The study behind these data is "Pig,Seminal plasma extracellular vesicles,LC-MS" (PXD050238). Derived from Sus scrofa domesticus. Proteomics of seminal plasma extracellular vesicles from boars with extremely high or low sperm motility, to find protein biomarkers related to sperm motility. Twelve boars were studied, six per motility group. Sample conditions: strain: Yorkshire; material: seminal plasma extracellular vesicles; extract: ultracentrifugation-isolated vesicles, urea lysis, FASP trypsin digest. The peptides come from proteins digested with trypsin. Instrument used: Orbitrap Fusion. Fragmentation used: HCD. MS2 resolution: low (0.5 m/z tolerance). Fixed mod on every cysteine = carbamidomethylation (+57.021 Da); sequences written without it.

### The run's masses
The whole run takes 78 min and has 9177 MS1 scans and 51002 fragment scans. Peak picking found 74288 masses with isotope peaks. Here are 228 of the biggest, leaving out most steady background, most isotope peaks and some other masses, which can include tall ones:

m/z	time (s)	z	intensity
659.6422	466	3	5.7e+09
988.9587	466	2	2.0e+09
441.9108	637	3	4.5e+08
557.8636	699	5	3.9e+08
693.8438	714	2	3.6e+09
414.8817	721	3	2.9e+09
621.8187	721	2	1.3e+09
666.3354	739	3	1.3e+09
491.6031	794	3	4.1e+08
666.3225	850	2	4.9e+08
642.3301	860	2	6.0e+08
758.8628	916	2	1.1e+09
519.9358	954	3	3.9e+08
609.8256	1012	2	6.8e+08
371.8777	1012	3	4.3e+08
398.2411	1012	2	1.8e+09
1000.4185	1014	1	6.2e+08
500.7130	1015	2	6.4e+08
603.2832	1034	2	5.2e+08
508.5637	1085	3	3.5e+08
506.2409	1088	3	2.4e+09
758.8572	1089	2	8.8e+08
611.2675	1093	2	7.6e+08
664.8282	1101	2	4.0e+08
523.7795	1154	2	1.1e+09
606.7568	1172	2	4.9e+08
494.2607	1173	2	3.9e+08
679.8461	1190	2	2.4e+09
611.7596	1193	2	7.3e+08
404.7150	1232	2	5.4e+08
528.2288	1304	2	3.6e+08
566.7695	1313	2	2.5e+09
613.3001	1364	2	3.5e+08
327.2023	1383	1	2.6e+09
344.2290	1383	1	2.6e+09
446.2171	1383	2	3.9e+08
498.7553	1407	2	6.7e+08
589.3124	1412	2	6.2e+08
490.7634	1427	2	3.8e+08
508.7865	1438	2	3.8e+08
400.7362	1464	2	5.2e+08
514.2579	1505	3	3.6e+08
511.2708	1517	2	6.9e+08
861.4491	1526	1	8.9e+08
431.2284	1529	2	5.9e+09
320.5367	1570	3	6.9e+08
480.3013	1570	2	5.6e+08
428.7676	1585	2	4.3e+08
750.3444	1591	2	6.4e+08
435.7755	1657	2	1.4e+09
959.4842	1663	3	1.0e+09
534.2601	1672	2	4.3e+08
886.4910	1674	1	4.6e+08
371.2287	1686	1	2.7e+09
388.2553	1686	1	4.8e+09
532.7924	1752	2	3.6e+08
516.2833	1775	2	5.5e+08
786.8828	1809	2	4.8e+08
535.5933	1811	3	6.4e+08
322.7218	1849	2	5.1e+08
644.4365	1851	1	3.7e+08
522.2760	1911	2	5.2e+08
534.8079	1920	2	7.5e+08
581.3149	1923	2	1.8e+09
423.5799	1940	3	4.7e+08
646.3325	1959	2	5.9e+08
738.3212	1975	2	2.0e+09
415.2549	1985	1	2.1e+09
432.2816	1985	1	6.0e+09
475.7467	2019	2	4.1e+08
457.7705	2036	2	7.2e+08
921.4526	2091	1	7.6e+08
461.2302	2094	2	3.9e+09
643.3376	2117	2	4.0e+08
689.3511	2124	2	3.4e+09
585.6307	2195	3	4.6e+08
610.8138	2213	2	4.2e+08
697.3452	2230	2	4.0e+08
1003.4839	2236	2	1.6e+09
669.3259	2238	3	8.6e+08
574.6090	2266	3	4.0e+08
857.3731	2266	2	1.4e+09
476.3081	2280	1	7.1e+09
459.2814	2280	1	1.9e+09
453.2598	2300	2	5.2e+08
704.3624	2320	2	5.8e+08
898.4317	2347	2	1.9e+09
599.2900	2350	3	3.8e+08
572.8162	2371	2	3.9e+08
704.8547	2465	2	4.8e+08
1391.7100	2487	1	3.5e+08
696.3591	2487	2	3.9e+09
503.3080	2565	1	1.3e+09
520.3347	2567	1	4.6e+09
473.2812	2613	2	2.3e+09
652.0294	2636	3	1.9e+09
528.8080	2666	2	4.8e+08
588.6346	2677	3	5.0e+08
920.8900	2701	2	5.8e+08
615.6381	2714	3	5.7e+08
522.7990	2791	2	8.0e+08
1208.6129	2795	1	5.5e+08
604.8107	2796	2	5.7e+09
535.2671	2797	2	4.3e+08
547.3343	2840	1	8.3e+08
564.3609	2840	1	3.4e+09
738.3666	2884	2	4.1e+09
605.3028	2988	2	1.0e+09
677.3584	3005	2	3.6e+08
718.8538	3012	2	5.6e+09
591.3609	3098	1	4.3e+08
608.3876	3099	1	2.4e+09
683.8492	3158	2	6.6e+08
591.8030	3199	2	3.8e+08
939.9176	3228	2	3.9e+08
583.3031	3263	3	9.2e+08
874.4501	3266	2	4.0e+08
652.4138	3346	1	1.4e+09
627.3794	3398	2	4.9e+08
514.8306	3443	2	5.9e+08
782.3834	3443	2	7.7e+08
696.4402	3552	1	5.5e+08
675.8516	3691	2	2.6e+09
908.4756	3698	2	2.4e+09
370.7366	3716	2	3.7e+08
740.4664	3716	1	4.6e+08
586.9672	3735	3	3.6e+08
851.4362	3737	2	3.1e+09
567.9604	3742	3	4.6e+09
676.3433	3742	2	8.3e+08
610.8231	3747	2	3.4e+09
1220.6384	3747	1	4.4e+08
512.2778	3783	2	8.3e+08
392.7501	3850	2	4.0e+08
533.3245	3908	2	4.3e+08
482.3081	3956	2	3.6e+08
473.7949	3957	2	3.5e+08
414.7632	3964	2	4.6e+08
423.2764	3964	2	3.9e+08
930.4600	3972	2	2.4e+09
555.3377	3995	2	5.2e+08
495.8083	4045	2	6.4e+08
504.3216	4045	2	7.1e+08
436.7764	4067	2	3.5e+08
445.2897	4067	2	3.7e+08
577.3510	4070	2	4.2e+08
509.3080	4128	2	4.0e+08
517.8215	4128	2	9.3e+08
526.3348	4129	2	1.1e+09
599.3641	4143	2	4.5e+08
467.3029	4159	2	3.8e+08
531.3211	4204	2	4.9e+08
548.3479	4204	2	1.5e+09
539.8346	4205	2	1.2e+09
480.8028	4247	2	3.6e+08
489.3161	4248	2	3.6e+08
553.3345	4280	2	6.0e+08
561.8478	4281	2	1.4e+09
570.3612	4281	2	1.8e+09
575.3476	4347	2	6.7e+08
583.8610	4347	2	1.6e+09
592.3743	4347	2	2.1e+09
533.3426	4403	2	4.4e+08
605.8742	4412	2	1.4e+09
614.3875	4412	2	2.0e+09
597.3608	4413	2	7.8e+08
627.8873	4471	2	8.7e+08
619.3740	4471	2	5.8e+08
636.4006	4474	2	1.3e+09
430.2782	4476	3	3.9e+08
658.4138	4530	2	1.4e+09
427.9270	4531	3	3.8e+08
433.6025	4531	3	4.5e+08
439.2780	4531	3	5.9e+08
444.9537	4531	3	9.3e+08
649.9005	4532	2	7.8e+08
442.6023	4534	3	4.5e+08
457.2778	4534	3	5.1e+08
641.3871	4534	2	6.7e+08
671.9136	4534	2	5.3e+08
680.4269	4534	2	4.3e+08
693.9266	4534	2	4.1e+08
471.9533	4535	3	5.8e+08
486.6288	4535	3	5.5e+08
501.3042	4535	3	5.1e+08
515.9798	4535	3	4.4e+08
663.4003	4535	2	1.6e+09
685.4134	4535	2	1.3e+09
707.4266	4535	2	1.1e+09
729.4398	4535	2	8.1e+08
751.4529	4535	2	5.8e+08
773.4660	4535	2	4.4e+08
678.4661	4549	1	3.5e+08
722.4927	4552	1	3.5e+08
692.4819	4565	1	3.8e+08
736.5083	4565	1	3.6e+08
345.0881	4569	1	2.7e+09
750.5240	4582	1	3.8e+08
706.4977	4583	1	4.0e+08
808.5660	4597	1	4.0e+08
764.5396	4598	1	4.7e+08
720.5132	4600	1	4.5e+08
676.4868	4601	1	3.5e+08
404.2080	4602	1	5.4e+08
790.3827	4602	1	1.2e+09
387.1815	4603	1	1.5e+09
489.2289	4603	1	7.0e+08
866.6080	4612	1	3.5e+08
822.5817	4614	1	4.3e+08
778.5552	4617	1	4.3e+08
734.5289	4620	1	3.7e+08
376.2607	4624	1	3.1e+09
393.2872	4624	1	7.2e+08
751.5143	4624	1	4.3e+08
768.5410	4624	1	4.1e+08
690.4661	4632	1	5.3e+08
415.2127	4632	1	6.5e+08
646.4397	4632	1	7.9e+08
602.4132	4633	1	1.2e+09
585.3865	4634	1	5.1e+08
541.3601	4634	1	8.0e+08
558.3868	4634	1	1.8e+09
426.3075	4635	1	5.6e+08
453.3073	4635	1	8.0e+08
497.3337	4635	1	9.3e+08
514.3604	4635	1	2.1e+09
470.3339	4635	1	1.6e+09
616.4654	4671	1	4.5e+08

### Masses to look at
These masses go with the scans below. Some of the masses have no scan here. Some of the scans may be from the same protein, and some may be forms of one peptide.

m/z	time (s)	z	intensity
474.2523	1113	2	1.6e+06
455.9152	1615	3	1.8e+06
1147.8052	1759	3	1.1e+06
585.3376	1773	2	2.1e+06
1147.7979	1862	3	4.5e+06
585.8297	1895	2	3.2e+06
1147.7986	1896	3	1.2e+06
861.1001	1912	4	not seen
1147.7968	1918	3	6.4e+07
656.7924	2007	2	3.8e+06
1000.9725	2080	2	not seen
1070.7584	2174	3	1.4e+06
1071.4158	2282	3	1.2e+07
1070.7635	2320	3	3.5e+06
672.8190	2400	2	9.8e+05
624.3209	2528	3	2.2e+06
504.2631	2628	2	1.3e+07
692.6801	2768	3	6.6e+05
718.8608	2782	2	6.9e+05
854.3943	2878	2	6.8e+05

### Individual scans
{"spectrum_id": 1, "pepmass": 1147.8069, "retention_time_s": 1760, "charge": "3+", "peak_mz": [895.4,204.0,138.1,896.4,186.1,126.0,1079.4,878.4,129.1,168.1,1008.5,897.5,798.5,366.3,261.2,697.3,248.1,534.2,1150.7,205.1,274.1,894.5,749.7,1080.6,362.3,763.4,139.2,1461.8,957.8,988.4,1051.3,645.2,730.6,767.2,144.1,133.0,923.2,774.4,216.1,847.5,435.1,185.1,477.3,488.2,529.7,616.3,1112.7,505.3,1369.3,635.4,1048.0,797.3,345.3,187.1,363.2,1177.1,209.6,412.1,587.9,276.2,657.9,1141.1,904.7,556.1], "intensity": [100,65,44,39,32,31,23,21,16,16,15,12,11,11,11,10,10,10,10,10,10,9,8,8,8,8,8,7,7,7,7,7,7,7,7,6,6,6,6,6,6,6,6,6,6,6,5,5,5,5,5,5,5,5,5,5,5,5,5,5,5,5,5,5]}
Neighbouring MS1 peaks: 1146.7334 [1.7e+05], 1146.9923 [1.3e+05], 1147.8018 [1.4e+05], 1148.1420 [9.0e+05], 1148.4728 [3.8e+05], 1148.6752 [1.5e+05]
First choice: TKDCEECTCGQNAISCCNTAAIPTGYDTNK picked at isotope +2 [possible]; alternatively TKDCEECTCGQDAISCCNTAAIPTGYDTNK picked at isotope +1 [unlikely]; alternatively TKDCEECTCGQNAISCCN[Deamidated]TAAIPTGYDTNK picked at isotope +1 [unlikely]
Source protein: Beta-microseminoprotein (MSMB, O02826), if the peptide is right
Peak assignments for the leading candidate: {"261.2": "y2", "362.3": "y3", "477.3": "y4", "697.3": "y6", "798.5": "y7", "895.4": "y8", "1008.5": "y9", "1079.4": "y10", "1150.7": "y11", "505.3": "b4", "923.2": "b7", "1369.3": "b11", "957.8": "b16^2+", "129.1": "y1-H2O", "488.2": "b4-NH3", "616.3": "b5-H2O", "896.4": "y8 M+1", "1080.6": "y10 M+1"}

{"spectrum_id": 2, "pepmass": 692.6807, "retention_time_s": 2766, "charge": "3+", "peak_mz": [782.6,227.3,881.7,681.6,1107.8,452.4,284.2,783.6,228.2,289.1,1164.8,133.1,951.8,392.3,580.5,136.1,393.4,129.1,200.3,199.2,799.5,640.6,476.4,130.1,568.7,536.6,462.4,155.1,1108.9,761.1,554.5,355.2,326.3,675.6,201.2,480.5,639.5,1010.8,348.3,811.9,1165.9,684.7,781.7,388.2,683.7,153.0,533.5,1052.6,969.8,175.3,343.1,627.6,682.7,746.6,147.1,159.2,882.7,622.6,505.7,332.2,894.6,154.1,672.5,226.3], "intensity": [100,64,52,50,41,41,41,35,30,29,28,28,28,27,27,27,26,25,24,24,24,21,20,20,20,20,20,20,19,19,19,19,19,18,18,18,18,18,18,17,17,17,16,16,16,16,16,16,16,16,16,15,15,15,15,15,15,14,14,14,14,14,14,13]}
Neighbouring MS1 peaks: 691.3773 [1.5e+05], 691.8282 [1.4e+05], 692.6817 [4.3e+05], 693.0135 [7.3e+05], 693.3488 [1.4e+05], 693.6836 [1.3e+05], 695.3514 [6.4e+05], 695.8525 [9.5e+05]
First choice: QPALSAACLGPEVTTQYGGR [confident]
Source protein: Acylamino-acid-releasing enzyme (APEH, P19205)
Peak assignments: {"175.3": "y1", "452.4": "y4", "580.5": "y5", "681.6": "y6", "782.6": "y7", "881.7": "y8", "1010.8": "y9", "1107.8": "y10", "554.5": "y10^2+", "1164.8": "y11", "226.3": "b2", "799.5": "b8", "969.8": "b10", "951.8": "b19^2+", "480.5": "b5-NH3", "639.5": "b7 or y12^2+", "894.6": "b9-H2O or b17^2+", "682.7": "y6 M+1", "783.6": "y7 M+1", "882.7": "y8 M+1", "1108.9": "y10 M+1", "1165.9": "y11 M+1"}

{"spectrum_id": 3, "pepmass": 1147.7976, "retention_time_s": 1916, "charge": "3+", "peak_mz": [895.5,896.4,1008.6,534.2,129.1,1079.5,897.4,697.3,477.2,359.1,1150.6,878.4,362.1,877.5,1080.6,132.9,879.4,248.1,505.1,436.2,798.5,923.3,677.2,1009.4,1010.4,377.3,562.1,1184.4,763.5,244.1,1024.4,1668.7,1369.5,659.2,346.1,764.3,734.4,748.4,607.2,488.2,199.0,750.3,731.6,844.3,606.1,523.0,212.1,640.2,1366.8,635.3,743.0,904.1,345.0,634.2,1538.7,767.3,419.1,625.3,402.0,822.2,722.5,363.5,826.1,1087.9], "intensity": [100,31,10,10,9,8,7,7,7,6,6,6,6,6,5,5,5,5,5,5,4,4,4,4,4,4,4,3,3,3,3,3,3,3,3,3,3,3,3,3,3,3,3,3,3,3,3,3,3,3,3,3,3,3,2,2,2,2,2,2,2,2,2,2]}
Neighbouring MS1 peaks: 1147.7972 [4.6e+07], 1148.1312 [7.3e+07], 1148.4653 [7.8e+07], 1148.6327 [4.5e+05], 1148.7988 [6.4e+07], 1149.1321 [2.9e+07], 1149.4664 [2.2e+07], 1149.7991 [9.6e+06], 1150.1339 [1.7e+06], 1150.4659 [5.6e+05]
First choice: TKDCEECTCGQN[Deamidated]AISCCN[Deamidated]TAAIPTGYDTNK [probable]
Source protein: Beta-microseminoprotein (MSMB, O02826)
Peak assignments: {"362.1": "y3", "477.2": "y4", "640.2": "y5", "697.3": "y6", "798.5": "y7", "895.5": "y8", "1008.6": "y9", "1079.5": "y10", "1150.6": "y11", "634.2": "b5", "923.3": "b7", "1024.4": "b8", "1184.4": "b9", "1369.5": "b11", "1668.7": "b14", "129.1": "y1-H2O", "877.5": "y8-H2O", "212.1": "b2-H2O", "488.2": "b4-NH3", "896.4": "y8 M+1", "1009.4": "y9 M+1", "1080.6": "y10 M+1"}

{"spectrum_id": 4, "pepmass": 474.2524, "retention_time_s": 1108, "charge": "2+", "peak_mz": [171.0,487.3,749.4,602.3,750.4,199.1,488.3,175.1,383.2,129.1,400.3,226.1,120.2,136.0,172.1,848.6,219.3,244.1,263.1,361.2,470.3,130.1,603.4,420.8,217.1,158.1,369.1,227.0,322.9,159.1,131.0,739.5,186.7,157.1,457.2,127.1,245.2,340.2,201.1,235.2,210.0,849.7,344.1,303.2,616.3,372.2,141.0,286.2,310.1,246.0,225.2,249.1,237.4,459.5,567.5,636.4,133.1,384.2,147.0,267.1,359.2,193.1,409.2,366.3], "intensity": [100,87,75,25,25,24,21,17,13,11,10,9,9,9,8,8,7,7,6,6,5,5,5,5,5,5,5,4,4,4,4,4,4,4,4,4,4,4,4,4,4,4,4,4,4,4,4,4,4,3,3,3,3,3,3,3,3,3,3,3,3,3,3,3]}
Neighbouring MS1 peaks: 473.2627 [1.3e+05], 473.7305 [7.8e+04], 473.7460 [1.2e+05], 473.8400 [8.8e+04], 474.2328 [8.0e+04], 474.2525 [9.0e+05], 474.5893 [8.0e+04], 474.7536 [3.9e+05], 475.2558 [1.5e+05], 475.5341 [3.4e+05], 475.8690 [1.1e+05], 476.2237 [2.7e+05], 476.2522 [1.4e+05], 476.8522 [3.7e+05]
First choice: VVFDSPQR [confident]
Source protein: Acylamino-acid-releasing enzyme (APEH, P19205)
Peak assignments: {"175.1": "y1", "303.2": "y2", "400.3": "y3", "487.3": "y4", "602.3": "y5", "749.4": "y6", "199.1": "b2", "157.1": "y1-H2O", "158.1": "y1-NH3", "286.2": "y2-NH3", "383.2": "y3-NH3", "470.3": "y4-NH3", "171.0": "a2", "120.2": "Imm-F", "384.2": "y3-NH3 M+1", "488.3": "y4 M+1", "603.4": "y5 M+1", "750.4": "y6 M+1"}

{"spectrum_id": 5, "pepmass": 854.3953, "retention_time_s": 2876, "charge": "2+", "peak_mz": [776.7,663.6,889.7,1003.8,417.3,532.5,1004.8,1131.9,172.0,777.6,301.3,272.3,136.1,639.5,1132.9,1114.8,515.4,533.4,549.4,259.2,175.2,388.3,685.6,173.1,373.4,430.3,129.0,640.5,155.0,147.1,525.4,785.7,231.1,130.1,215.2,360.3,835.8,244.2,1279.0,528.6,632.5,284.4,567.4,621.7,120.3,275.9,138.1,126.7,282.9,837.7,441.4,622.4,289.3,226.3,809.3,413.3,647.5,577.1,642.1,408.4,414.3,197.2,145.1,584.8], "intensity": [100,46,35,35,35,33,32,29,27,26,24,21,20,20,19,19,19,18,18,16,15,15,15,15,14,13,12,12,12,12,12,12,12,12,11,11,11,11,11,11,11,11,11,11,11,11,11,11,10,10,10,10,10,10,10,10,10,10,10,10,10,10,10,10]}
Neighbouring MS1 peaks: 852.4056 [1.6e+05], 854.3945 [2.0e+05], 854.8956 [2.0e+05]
First choice: GNEEFQNILMDQNR [confident]
Source protein: Guanylyl cyclase C (GUCY2C, P55204)
Peak assignments: {"175.2": "y1", "289.3": "y2", "417.3": "y3", "532.5": "y4", "663.6": "y5", "776.7": "y6", "889.7": "y7", "1003.8": "y8", "1131.9": "y9", "1279.0": "y10", "301.3": "b3", "430.3": "b4", "272.3": "y2-NH3", "515.4": "y4-NH3", "1114.8": "y9-NH3", "284.4": "b3-NH3", "413.3": "b4-NH3", "549.4": "a5", "120.3": "Imm-F", "777.6": "y6 M+1", "1132.9": "y9 M+1"}

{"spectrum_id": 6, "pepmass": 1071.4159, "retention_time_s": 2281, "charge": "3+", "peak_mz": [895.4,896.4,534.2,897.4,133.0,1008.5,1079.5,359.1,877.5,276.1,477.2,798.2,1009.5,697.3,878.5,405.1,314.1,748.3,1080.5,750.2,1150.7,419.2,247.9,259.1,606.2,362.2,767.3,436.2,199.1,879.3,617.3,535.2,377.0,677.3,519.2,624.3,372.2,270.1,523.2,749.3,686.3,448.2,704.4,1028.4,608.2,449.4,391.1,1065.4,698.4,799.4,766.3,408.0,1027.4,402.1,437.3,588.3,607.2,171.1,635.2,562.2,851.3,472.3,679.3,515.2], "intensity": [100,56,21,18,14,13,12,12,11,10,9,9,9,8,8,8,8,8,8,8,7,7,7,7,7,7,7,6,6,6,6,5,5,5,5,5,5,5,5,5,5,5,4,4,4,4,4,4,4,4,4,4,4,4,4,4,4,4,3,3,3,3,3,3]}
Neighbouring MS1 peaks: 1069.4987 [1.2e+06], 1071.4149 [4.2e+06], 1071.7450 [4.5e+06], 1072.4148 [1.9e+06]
Against scan 3, this peptide measures about 229.15 Da lighter. Shared peaks include scan 3's y3, y4, y6, y7, y8, y9, y10 and y11. Moved by the same mass: scan 3's b5 to 405.1 (b3 here).
First choice: DCEECTCGQN[Deamidated]AISCCN[Deamidated]TAAIPTGYDTNK [possible]; alternatively DCEECTCGQ[Deamidated]N[Deamidated]AISCCNTAAIPTGYDTNK [unlikely]; alternatively DCEECTCGQ[Deamidated]NAISCCN[Deamidated]TAAIPTGYDTNK [unlikely]
Source protein: Beta-microseminoprotein (MSMB, O02826), if the peptide is right
Peak assignments for the leading candidate: {"362.2": "y3", "477.2": "y4", "697.3": "y6", "798.2": "y7", "895.4": "y8", "1008.5": "y9", "1079.5": "y10", "1150.7": "y11", "276.1": "b2", "405.1": "b3", "534.2": "b4", "679.3": "y6-H2O", "877.5": "y8-H2O", "377.0": "a3", "535.2": "b4 M+1", "698.4": "y6 M+1", "799.4": "y7 M+1", "896.4": "y8 M+1", "1009.5": "y9 M+1", "1080.5": "y10 M+1"}

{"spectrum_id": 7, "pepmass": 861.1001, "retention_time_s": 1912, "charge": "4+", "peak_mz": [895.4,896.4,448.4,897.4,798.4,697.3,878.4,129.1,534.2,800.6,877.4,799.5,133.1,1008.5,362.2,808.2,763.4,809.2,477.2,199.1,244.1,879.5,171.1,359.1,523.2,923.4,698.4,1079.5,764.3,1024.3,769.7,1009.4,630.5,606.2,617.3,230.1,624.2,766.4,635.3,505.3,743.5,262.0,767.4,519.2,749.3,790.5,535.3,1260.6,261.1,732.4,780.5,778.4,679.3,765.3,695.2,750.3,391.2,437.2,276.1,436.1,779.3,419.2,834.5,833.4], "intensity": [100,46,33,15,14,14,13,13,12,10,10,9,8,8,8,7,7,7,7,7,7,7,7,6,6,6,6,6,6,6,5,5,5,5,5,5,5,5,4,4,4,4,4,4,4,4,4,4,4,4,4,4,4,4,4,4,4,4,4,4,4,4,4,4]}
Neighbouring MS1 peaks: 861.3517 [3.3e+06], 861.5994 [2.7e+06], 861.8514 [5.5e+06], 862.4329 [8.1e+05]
The same neutral mass as scan 3, in a different charge state and at about the same time. The peaks in common include that scan's b8, y3, y4, y6, y7, y8, y9 and y10.
First choice: TKDCEECTCGQN[Deamidated]AISCCN[Deamidated]TAAIPTGYDTNK [likely]; alternatively TKDCEECTCGQ[Deamidated]NAISCCN[Deamidated]TAAIPTGYDTNK [unlikely]; alternatively TKDCEECTCGQ[Deamidated]N[Deamidated]AISCCNTAAIPTGYDTNK [unlikely]
Source protein: Beta-microseminoprotein (MSMB, O02826)
Peak assignments for the leading candidate: {"261.1": "y2", "362.2": "y3", "477.2": "y4", "697.3": "y6", "798.4": "y7", "895.4": "y8", "448.4": "y8^2+", "1008.5": "y9", "1079.5": "y10", "230.1": "b2", "763.4": "b6", "923.4": "b7", "1024.3": "b8", "778.4": "b13^2+", "129.1": "y1-H2O", "679.3": "y6-H2O", "877.4": "y8-H2O", "606.2": "a5", "878.4": "b15^2+ or y16-H2O^2+", "698.4": "y6 M+1", "799.5": "y7 M+1", "896.4": "y8 M+1", "1009.4": "y9 M+1"}

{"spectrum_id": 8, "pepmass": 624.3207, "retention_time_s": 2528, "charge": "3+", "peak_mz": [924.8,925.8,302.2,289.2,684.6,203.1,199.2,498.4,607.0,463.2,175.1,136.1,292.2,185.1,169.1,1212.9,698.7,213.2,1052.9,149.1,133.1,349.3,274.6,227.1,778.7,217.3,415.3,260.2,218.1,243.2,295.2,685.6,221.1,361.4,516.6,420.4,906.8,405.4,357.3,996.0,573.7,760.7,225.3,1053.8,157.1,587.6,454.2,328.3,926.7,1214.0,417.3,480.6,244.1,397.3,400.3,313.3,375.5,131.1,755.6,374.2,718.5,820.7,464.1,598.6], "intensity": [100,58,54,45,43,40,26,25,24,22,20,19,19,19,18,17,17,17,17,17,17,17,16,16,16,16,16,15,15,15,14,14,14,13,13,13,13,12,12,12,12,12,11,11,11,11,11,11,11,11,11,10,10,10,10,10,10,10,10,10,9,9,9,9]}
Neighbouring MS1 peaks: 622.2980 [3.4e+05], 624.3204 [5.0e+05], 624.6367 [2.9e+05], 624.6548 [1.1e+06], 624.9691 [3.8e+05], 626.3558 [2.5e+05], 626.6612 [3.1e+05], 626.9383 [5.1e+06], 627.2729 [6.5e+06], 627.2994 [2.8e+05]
First choice: SN[Deamidated]VIIMCGAPETVHTLK [confident]
Source protein: Guanylyl cyclase C (GUCY2C, P55204)
Peak assignments: {"260.2": "y2", "361.4": "y3", "498.4": "y4", "698.7": "y6", "924.8": "y8", "463.2": "y8^2+", "1052.9": "y10", "1212.9": "y11", "607.0": "y11^2+", "203.1": "b2", "302.2": "b3", "415.3": "b4", "587.6": "b11^2+", "397.3": "b4-H2O", "925.8": "y8 M+1", "1053.8": "y10 M+1", "1214.0": "y11 M+1"}

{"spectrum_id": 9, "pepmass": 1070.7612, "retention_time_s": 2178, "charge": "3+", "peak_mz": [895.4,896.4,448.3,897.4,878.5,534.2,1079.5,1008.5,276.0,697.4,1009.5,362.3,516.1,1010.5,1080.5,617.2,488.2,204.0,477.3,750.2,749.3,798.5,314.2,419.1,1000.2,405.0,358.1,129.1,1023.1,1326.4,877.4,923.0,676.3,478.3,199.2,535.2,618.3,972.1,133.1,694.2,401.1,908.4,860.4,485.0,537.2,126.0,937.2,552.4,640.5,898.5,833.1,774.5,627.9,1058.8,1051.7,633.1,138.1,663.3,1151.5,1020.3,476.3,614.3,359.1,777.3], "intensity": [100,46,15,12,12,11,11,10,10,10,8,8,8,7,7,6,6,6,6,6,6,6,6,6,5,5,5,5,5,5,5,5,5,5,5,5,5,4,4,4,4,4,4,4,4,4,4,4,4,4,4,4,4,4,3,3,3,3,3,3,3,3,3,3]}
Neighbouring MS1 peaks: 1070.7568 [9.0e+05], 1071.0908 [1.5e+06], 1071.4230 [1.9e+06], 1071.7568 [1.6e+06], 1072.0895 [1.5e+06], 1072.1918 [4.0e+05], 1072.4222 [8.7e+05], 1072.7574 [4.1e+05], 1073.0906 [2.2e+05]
Compared with scan 3, the neutral mass is about 231.11 Da lighter. Recurring here: that scan's y3, y4, y5, y6, y7, y8, y9 and y10.
First choice: DCEECTCGQNAISCCNTAAIPTGYDTNK [probable]
Source protein: Beta-microseminoprotein (MSMB, O02826)
Peak assignments: {"362.3": "y3", "477.3": "y4", "640.5": "y5", "697.4": "y6", "798.5": "y7", "895.4": "y8", "448.3": "y8^2+", "1008.5": "y9", "1079.5": "y10", "276.0": "b2", "405.0": "b3", "534.2": "b4", "694.2": "b5", "877.4": "y8-H2O", "516.1": "b4-H2O", "676.3": "b5-H2O", "777.3": "b6-H2O", "937.2": "b7-H2O", "878.5": "y8-NH3 or y16-NH3^2+", "535.2": "b4 M+1", "896.4": "y8 M+1", "1009.5": "y9 M+1", "1080.5": "y10 M+1"}

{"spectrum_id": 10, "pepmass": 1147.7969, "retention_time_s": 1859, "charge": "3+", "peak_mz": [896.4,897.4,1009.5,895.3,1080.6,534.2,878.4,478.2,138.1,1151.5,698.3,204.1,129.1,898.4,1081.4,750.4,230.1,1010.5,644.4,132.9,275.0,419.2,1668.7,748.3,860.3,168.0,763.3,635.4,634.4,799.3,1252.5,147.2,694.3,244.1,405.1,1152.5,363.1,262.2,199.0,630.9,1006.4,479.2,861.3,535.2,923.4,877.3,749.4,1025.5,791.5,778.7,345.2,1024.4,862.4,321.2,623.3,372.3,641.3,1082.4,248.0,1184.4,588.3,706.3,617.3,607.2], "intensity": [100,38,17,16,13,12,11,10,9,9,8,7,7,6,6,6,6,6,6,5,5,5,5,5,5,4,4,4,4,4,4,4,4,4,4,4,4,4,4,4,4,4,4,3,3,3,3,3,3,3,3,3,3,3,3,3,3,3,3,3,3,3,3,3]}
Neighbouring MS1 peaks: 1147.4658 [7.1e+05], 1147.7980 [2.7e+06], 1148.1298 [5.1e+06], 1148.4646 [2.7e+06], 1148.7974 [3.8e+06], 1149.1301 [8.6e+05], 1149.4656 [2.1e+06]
Same precursor as scan 3. A modification may sit on another residue here, which would move the fragments between the two sites. The peaks in common include that scan's b5, b7, b8, b9 and b14.
First choice: TKDCEECTCGQN[Deamidated]AISCCNTAAIPTGYDTN[Deamidated]K [possible]; alternatively TKDCEECTCGQNAISCCN[Deamidated]TAAIPTGYDTN[Deamidated]K [unlikely]; alternatively TKDCEECTCGQ[Deamidated]NAISCCNTAAIPTGYDTN[Deamidated]K [unlikely]
Source protein: Beta-microseminoprotein (MSMB, O02826)
Peak assignments for the leading candidate: {"147.2": "y1", "262.2": "y2", "363.1": "y3", "478.2": "y4", "641.3": "y5", "321.2": "y5^2+", "698.3": "y6", "799.3": "y7", "896.4": "y8", "1009.5": "y9", "1080.6": "y10", "1151.5": "y11", "1252.5": "y12", "230.1": "b2", "634.4": "b5", "763.3": "b6", "923.4": "b7", "1024.4": "b8", "1184.4": "b9", "1668.7": "b14", "129.1": "y1-H2O", "244.1": "y2-H2O", "623.3": "y5-H2O", "617.3": "b5-NH3", "1006.4": "b8-H2O", "895.3": "a7", "878.4": "b15^2+ or y8-H2O", "479.2": "y4 M+1", "897.4": "y8 M+1", "1010.5": "y9 M+1", "1081.4": "y10 M+1", "1152.5": "y11 M+1"}

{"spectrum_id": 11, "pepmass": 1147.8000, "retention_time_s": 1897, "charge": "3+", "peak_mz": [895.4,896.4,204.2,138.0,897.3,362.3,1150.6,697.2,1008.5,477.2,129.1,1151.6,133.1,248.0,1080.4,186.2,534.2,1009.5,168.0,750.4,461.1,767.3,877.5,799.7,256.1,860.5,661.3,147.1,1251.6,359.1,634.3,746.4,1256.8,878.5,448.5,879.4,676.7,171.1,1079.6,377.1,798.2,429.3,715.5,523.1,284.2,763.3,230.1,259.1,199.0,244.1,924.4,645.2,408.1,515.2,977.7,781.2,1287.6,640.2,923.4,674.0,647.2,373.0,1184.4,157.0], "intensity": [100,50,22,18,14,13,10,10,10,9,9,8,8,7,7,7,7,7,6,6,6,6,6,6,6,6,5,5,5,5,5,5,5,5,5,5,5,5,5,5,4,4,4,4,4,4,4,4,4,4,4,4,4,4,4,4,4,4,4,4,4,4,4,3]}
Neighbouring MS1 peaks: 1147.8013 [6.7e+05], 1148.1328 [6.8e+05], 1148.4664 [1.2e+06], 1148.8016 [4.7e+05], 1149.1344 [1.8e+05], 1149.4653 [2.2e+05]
First choice: TKDCEECTCGQN[Deamidated]AISCCN[Deamidated]TAAIPTGYDTNK [unlikely]; alternatively TKDCEECTCGQNAISCCN[Deamidated]TAAIPTGYDTNK picked at isotope +1 [unlikely]; alternatively TKDCEECTCGQDAISCCNTAAIPTGYDTNK picked at isotope +1 [unlikely]; alternatively TKDCEECTCGQ[Deamidated]NAISCCNTAAIPTGYDTNK picked at isotope +1 [unlikely]
Source protein: Beta-microseminoprotein (MSMB, O02826), if the peptide is right
Peak assignments for the leading candidate: {"147.1": "y1", "362.3": "y3", "477.2": "y4", "697.2": "y6", "895.4": "y8", "1008.5": "y9", "1079.6": "y10", "1150.6": "y11", "1251.6": "y12", "230.1": "b2", "634.3": "b5", "763.3": "b6", "923.4": "b7", "1184.4": "b9", "129.1": "y1-H2O", "244.1": "y2-NH3", "896.4": "y8 M+1", "1009.5": "y9 M+1", "1151.6": "y11 M+1"}

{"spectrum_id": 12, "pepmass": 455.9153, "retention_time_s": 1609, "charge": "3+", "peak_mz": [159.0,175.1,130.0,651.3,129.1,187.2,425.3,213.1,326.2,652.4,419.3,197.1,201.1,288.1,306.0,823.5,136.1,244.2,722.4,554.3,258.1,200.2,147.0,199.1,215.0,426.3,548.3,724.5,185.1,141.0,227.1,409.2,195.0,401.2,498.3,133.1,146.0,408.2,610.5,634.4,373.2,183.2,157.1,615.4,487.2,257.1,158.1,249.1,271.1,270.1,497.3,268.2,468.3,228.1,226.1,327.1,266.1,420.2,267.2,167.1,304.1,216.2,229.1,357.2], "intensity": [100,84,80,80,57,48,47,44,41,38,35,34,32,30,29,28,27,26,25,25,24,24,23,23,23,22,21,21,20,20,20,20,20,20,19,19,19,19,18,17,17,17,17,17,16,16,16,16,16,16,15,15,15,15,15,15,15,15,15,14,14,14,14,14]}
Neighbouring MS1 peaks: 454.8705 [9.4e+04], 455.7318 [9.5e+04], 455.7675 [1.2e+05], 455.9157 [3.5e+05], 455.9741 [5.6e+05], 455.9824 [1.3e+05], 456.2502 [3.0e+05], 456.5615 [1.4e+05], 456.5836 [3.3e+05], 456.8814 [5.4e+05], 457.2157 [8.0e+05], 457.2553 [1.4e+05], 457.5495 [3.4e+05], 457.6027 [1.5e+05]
First choice: KDLWTAPEHLR [confident]
Source protein: Guanylyl cyclase C (GUCY2C, P55204)
Peak assignments: {"175.1": "y1", "288.1": "y2", "425.3": "y3", "554.3": "y4", "651.3": "y5", "326.2": "y5^2+", "722.4": "y6", "823.5": "y7", "244.2": "b2", "357.2": "b3", "157.1": "y1-H2O", "408.2": "y3-NH3", "226.1": "b2-H2O", "227.1": "b2-NH3", "159.0": "Imm-W", "652.4": "y5 M+1"}

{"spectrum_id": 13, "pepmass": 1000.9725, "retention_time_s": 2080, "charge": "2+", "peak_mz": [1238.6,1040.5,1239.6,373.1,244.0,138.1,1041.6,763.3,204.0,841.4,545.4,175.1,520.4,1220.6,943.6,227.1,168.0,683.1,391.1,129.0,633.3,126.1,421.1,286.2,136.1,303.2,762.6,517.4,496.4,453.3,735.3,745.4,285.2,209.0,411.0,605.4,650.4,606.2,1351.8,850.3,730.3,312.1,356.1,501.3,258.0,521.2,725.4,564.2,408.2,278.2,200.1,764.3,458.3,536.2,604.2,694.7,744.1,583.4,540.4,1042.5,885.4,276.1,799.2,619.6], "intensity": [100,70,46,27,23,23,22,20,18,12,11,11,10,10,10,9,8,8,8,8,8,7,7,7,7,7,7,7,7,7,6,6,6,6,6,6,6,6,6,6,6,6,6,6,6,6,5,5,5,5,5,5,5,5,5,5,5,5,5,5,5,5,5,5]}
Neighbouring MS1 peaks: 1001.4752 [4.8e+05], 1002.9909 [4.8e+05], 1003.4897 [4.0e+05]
First choice: DQEYNLPTPPTAENQQR [confident]
Source protein: Guanylyl cyclase C (GUCY2C, P55204)
Peak assignments: {"175.1": "y1", "303.2": "y2", "545.4": "y4", "1040.5": "y9", "1238.6": "y11", "1351.8": "y12", "244.0": "b2", "373.1": "b3", "536.2": "b4", "763.3": "b6", "285.2": "y2-H2O", "286.2": "y2-NH3", "1220.6": "y11-H2O", "227.1": "b2-NH3", "356.1": "b3-NH3", "633.3": "b5-NH3", "735.3": "a6", "943.6": "y16^2+ or y8", "136.1": "Imm-Y", "764.3": "b6 M+1", "1041.6": "y9 M+1", "1239.6": "y11 M+1"}

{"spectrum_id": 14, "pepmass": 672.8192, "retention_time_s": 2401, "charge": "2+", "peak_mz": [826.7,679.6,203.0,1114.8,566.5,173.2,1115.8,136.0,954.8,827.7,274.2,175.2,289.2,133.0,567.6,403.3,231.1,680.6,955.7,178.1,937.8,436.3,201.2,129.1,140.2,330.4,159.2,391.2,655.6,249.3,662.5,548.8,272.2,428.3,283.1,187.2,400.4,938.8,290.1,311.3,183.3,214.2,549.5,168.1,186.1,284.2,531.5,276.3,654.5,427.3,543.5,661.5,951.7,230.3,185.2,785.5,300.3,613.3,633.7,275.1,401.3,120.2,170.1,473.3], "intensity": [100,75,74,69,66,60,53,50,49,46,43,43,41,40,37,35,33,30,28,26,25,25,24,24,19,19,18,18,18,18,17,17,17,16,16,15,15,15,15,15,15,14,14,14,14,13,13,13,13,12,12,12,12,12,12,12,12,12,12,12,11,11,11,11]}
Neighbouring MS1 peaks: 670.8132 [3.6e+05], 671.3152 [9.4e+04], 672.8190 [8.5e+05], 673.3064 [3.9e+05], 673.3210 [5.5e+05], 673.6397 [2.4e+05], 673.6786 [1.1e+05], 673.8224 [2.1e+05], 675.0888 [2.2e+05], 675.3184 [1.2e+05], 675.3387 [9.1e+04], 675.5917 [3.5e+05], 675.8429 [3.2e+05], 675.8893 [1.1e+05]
First choice: TECQFLYEVR [confident]
Source protein: Guanylyl cyclase C (GUCY2C, P55204)
Peak assignments: {"175.2": "y1", "274.2": "y2", "403.3": "y3", "566.5": "y4", "679.6": "y5", "826.7": "y6", "954.8": "y7", "1114.8": "y8", "231.1": "b2", "391.2": "b3", "661.5": "y5-H2O", "662.5": "y5-NH3", "120.2": "Imm-F", "136.0": "Imm-Y", "680.6": "y5 M+1", "827.7": "y6 M+1", "955.7": "y7 M+1", "1115.8": "y8 M+1"}

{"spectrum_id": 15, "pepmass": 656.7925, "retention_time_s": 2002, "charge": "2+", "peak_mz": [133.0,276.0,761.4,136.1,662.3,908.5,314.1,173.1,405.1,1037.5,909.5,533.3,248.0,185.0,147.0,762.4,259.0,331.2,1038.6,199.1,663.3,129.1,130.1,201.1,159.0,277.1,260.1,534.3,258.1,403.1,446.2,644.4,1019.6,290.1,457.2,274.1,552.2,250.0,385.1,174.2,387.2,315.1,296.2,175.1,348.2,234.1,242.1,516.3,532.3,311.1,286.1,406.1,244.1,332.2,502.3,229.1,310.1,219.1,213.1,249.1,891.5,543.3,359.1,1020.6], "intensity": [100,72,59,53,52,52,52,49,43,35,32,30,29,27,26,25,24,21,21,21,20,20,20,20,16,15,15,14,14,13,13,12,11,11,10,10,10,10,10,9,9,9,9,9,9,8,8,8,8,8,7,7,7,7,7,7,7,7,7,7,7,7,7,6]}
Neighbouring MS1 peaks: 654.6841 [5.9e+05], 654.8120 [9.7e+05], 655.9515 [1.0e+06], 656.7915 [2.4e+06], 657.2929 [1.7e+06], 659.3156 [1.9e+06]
First choice: EM[Oxidation]QM[Oxidation]LKDEEK [confident]
Source protein: Uncharacterized protein (LOC733579, A0A4X1SEB3)
Peak assignments: {"147.0": "y1", "276.0": "y2", "761.4": "y6", "908.5": "y7", "552.2": "b4", "1037.5": "b8", "129.1": "y1-H2O", "258.1": "y2-H2O", "502.3": "y4-H2O", "259.0": "b2-H2O or y2-NH3", "387.2": "b3-H2O or y3-H2O", "405.1": "b3 or y3", "762.4": "y6 M+1", "909.5": "y7 M+1", "1038.6": "b8 M+1"}

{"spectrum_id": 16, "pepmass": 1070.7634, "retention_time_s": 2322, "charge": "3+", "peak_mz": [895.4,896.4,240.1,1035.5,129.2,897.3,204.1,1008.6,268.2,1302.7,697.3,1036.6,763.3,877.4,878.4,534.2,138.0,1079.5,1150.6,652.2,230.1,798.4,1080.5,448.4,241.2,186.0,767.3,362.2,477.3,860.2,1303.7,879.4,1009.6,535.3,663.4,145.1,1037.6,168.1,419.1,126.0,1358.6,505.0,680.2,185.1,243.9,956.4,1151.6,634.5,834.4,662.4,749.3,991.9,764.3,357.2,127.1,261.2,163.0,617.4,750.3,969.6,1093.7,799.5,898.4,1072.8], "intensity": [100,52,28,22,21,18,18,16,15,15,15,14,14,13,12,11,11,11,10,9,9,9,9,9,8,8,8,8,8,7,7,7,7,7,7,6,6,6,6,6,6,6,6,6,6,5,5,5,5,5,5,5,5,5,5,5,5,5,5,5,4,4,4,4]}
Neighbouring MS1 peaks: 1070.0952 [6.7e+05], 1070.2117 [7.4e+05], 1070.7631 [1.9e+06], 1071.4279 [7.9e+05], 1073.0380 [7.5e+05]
The same precursor as scan 9, but 2 min later. The peaks in common include that scan's y3, y4, y6, y7, y8, y8^2+, y9 and y10.
First choice: DCEECTCGQNAISCCNTAAIPTGYDTNK [probable]
Source protein: Beta-microseminoprotein (MSMB, O02826)
Peak assignments: {"261.2": "y2", "362.2": "y3", "477.3": "y4", "697.3": "y6", "798.4": "y7", "895.4": "y8", "448.4": "y8^2+", "1008.6": "y9", "505.0": "y9^2+", "1079.5": "y10", "1150.6": "y11", "534.2": "b4", "129.2": "y1-H2O", "877.4": "y8-H2O", "1358.6": "b24-H2O^2+", "763.3": "y14^2+ or b13^2+", "799.5": "y7 M+1", "896.4": "y8 M+1", "1009.6": "y9 M+1", "1080.5": "y10 M+1", "1151.6": "y11 M+1"}

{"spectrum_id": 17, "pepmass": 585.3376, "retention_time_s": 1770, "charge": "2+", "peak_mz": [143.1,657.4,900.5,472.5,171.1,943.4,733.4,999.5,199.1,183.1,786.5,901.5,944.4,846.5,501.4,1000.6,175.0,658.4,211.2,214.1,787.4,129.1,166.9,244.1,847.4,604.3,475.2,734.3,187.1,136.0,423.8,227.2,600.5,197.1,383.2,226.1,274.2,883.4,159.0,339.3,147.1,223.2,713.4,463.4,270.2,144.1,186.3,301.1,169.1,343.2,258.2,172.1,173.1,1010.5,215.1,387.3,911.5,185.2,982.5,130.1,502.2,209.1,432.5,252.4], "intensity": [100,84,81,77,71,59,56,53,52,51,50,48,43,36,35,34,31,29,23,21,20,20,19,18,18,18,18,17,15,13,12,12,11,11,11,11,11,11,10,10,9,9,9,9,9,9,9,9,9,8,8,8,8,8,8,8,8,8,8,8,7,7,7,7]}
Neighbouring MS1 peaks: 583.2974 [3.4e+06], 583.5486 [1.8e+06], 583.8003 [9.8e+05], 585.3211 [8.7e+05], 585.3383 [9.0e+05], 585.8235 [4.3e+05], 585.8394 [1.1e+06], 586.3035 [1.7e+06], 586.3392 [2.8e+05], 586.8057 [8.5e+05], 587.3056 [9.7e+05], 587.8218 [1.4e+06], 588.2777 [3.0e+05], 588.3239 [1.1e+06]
First choice: AVVNEGVNIVR [confident]
Source protein: Guanylyl cyclase C (GUCY2C, P55204)
Peak assignments: {"175.0": "y1", "274.2": "y2", "387.3": "y3", "501.4": "y4", "600.5": "y5", "657.4": "y6", "786.5": "y7", "900.5": "y8", "999.5": "y9", "171.1": "b2", "270.2": "b3", "982.5": "y9-NH3", "143.1": "a2", "502.2": "y4 M+1", "658.4": "y6 M+1", "787.4": "y7 M+1", "901.5": "y8 M+1", "1000.6": "y9 M+1"}

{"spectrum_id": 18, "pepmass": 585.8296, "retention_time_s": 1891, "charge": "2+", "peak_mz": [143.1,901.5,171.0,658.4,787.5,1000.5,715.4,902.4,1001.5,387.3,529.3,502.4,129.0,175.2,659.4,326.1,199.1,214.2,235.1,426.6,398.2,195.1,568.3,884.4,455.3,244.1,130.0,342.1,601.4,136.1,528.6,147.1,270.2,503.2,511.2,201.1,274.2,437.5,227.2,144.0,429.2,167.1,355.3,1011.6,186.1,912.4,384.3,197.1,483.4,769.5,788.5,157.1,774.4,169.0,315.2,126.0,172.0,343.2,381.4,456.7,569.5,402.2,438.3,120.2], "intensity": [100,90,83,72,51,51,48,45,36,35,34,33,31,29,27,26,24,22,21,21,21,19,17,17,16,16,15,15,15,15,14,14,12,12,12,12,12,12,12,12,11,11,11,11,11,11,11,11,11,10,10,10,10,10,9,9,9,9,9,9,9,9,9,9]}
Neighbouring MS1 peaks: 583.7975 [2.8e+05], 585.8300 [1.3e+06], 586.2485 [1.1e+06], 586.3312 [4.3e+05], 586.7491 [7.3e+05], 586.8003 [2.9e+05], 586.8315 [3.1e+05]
Against scan 17, the neutral mass is about 0.98 Da heavier. The peaks in common include that scan's b2, b3, y1, y2 and y3.
First choice: AVVNEGVN[Deamidated]IVR [confident]
Source protein: Guanylyl cyclase C (GUCY2C, P55204)
Peak assignments: {"175.2": "y1", "274.2": "y2", "387.3": "y3", "502.4": "y4", "601.4": "y5", "658.4": "y6", "787.5": "y7", "901.5": "y8", "1000.5": "y9", "171.0": "b2", "270.2": "b3", "384.3": "b4", "157.1": "y1-H2O", "884.4": "y8-NH3", "143.1": "a2", "503.2": "y4 M+1", "659.4": "y6 M+1", "788.5": "y7 M+1", "902.4": "y8 M+1", "1001.5": "y9 M+1"}

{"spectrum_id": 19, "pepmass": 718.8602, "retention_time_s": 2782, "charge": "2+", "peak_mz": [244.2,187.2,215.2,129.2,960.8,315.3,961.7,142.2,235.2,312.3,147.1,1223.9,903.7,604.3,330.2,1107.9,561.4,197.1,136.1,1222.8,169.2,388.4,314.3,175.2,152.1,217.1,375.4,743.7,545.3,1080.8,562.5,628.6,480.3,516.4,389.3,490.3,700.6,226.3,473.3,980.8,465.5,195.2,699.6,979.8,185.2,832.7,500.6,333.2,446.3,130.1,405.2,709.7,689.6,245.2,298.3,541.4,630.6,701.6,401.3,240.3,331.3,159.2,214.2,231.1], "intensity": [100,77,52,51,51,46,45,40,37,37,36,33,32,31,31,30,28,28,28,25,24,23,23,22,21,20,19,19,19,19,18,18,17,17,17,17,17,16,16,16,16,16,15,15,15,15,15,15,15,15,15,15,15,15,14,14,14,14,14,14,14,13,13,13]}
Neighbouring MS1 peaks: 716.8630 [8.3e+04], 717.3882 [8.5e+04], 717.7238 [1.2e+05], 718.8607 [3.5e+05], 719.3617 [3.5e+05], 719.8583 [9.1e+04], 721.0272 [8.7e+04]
First choice: ITDFGCN[Deamidated]SILAPK [confident]
Source protein: Guanylyl cyclase C (GUCY2C, P55204)
Peak assignments: {"147.1": "y1", "244.2": "y2", "315.3": "y3", "541.4": "y5", "628.6": "y6", "743.7": "y7", "903.7": "y8", "960.8": "y9", "1107.9": "y10", "1222.8": "y11", "215.2": "b2", "330.2": "b3", "129.2": "y1-H2O", "226.3": "y2-H2O", "298.3": "y3-NH3", "197.1": "b2-H2O", "312.3": "b3-H2O", "516.4": "b5-H2O", "187.2": "a2"}

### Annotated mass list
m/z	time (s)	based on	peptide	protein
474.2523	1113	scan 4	VVFDSPQR	APEH
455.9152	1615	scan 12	KDLWTAPEHLR	GUCY2C
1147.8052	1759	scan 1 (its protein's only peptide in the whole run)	TKDCEECTCGQNAISCCNTAAIPTGYDTNK picked at isotope +2 (uncertain)	MSMB, if the peptide is right (rests on one peptide)
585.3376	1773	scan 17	AVVNEGVNIVR	GUCY2C
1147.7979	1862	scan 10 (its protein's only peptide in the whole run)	TKDCEECTCGQN[Deamidated]AISCCNTAAIPTGYDTN[Deamidated]K (site uncertain)	MSMB (rests on one peptide)
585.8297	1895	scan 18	AVVNEGVN[Deamidated]IVR	GUCY2C
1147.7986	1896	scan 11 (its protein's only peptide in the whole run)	TKDCEECTCGQN[Deamidated]AISCCN[Deamidated]TAAIPTGYDTNK (only a guess)	MSMB, if the peptide is right (rests on one peptide)
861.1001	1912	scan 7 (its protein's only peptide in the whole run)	TKDCEECTCGQN[Deamidated]AISCCN[Deamidated]TAAIPTGYDTNK (site uncertain)	MSMB (rests on one peptide)
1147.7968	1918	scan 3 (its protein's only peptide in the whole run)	TKDCEECTCGQN[Deamidated]AISCCN[Deamidated]TAAIPTGYDTNK	MSMB (rests on one peptide)
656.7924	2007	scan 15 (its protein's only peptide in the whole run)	EM[Oxidation]QM[Oxidation]LKDEEK	Uncharacterized protein (A0A4X1SEB3) (rests on one peptide)
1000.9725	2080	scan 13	DQEYNLPTPPTAENQQR	GUCY2C
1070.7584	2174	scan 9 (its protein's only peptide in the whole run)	DCEECTCGQNAISCCNTAAIPTGYDTNK	MSMB (rests on one peptide)
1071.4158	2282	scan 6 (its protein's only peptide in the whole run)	DCEECTCGQN[Deamidated]AISCCN[Deamidated]TAAIPTGYDTNK (uncertain)	MSMB, if the peptide is right (rests on one peptide)
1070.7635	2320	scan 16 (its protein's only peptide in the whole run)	DCEECTCGQNAISCCNTAAIPTGYDTNK	MSMB (rests on one peptide)
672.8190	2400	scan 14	TECQFLYEVR	GUCY2C
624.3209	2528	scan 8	SN[Deamidated]VIIMCGAPETVHTLK	GUCY2C
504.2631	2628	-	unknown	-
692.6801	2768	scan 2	QPALSAACLGPEVTTQYGGR	APEH
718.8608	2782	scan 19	ITDFGCN[Deamidated]SILAPK	GUCY2C
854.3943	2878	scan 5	GNEEFQNILMDQNR	GUCY2C

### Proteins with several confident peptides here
- Scans 2 and 4: 2 peptides of Acylamino-acid-releasing enzyme (APEH, P19205). These scans cover residues 23-42 and 376-383 of its 732 residues.
- Scans 3, 7, 9, 10 and 16: 2 peptides of Beta-microseminoprotein (MSMB, O02826). These scans cover residues 51-80 of its 111 residues. Scans 1, 6 and 11 may belong here too.
- Scans 5, 8, 12, 13, 14, 17, 18 and 19: 7 peptides of Guanylyl cyclase C (GUCY2C, P55204). These scans cover residues 56-66, 228-241, 243-259, 630-653, 975-984 and 1005-1021 of its 1073 residues.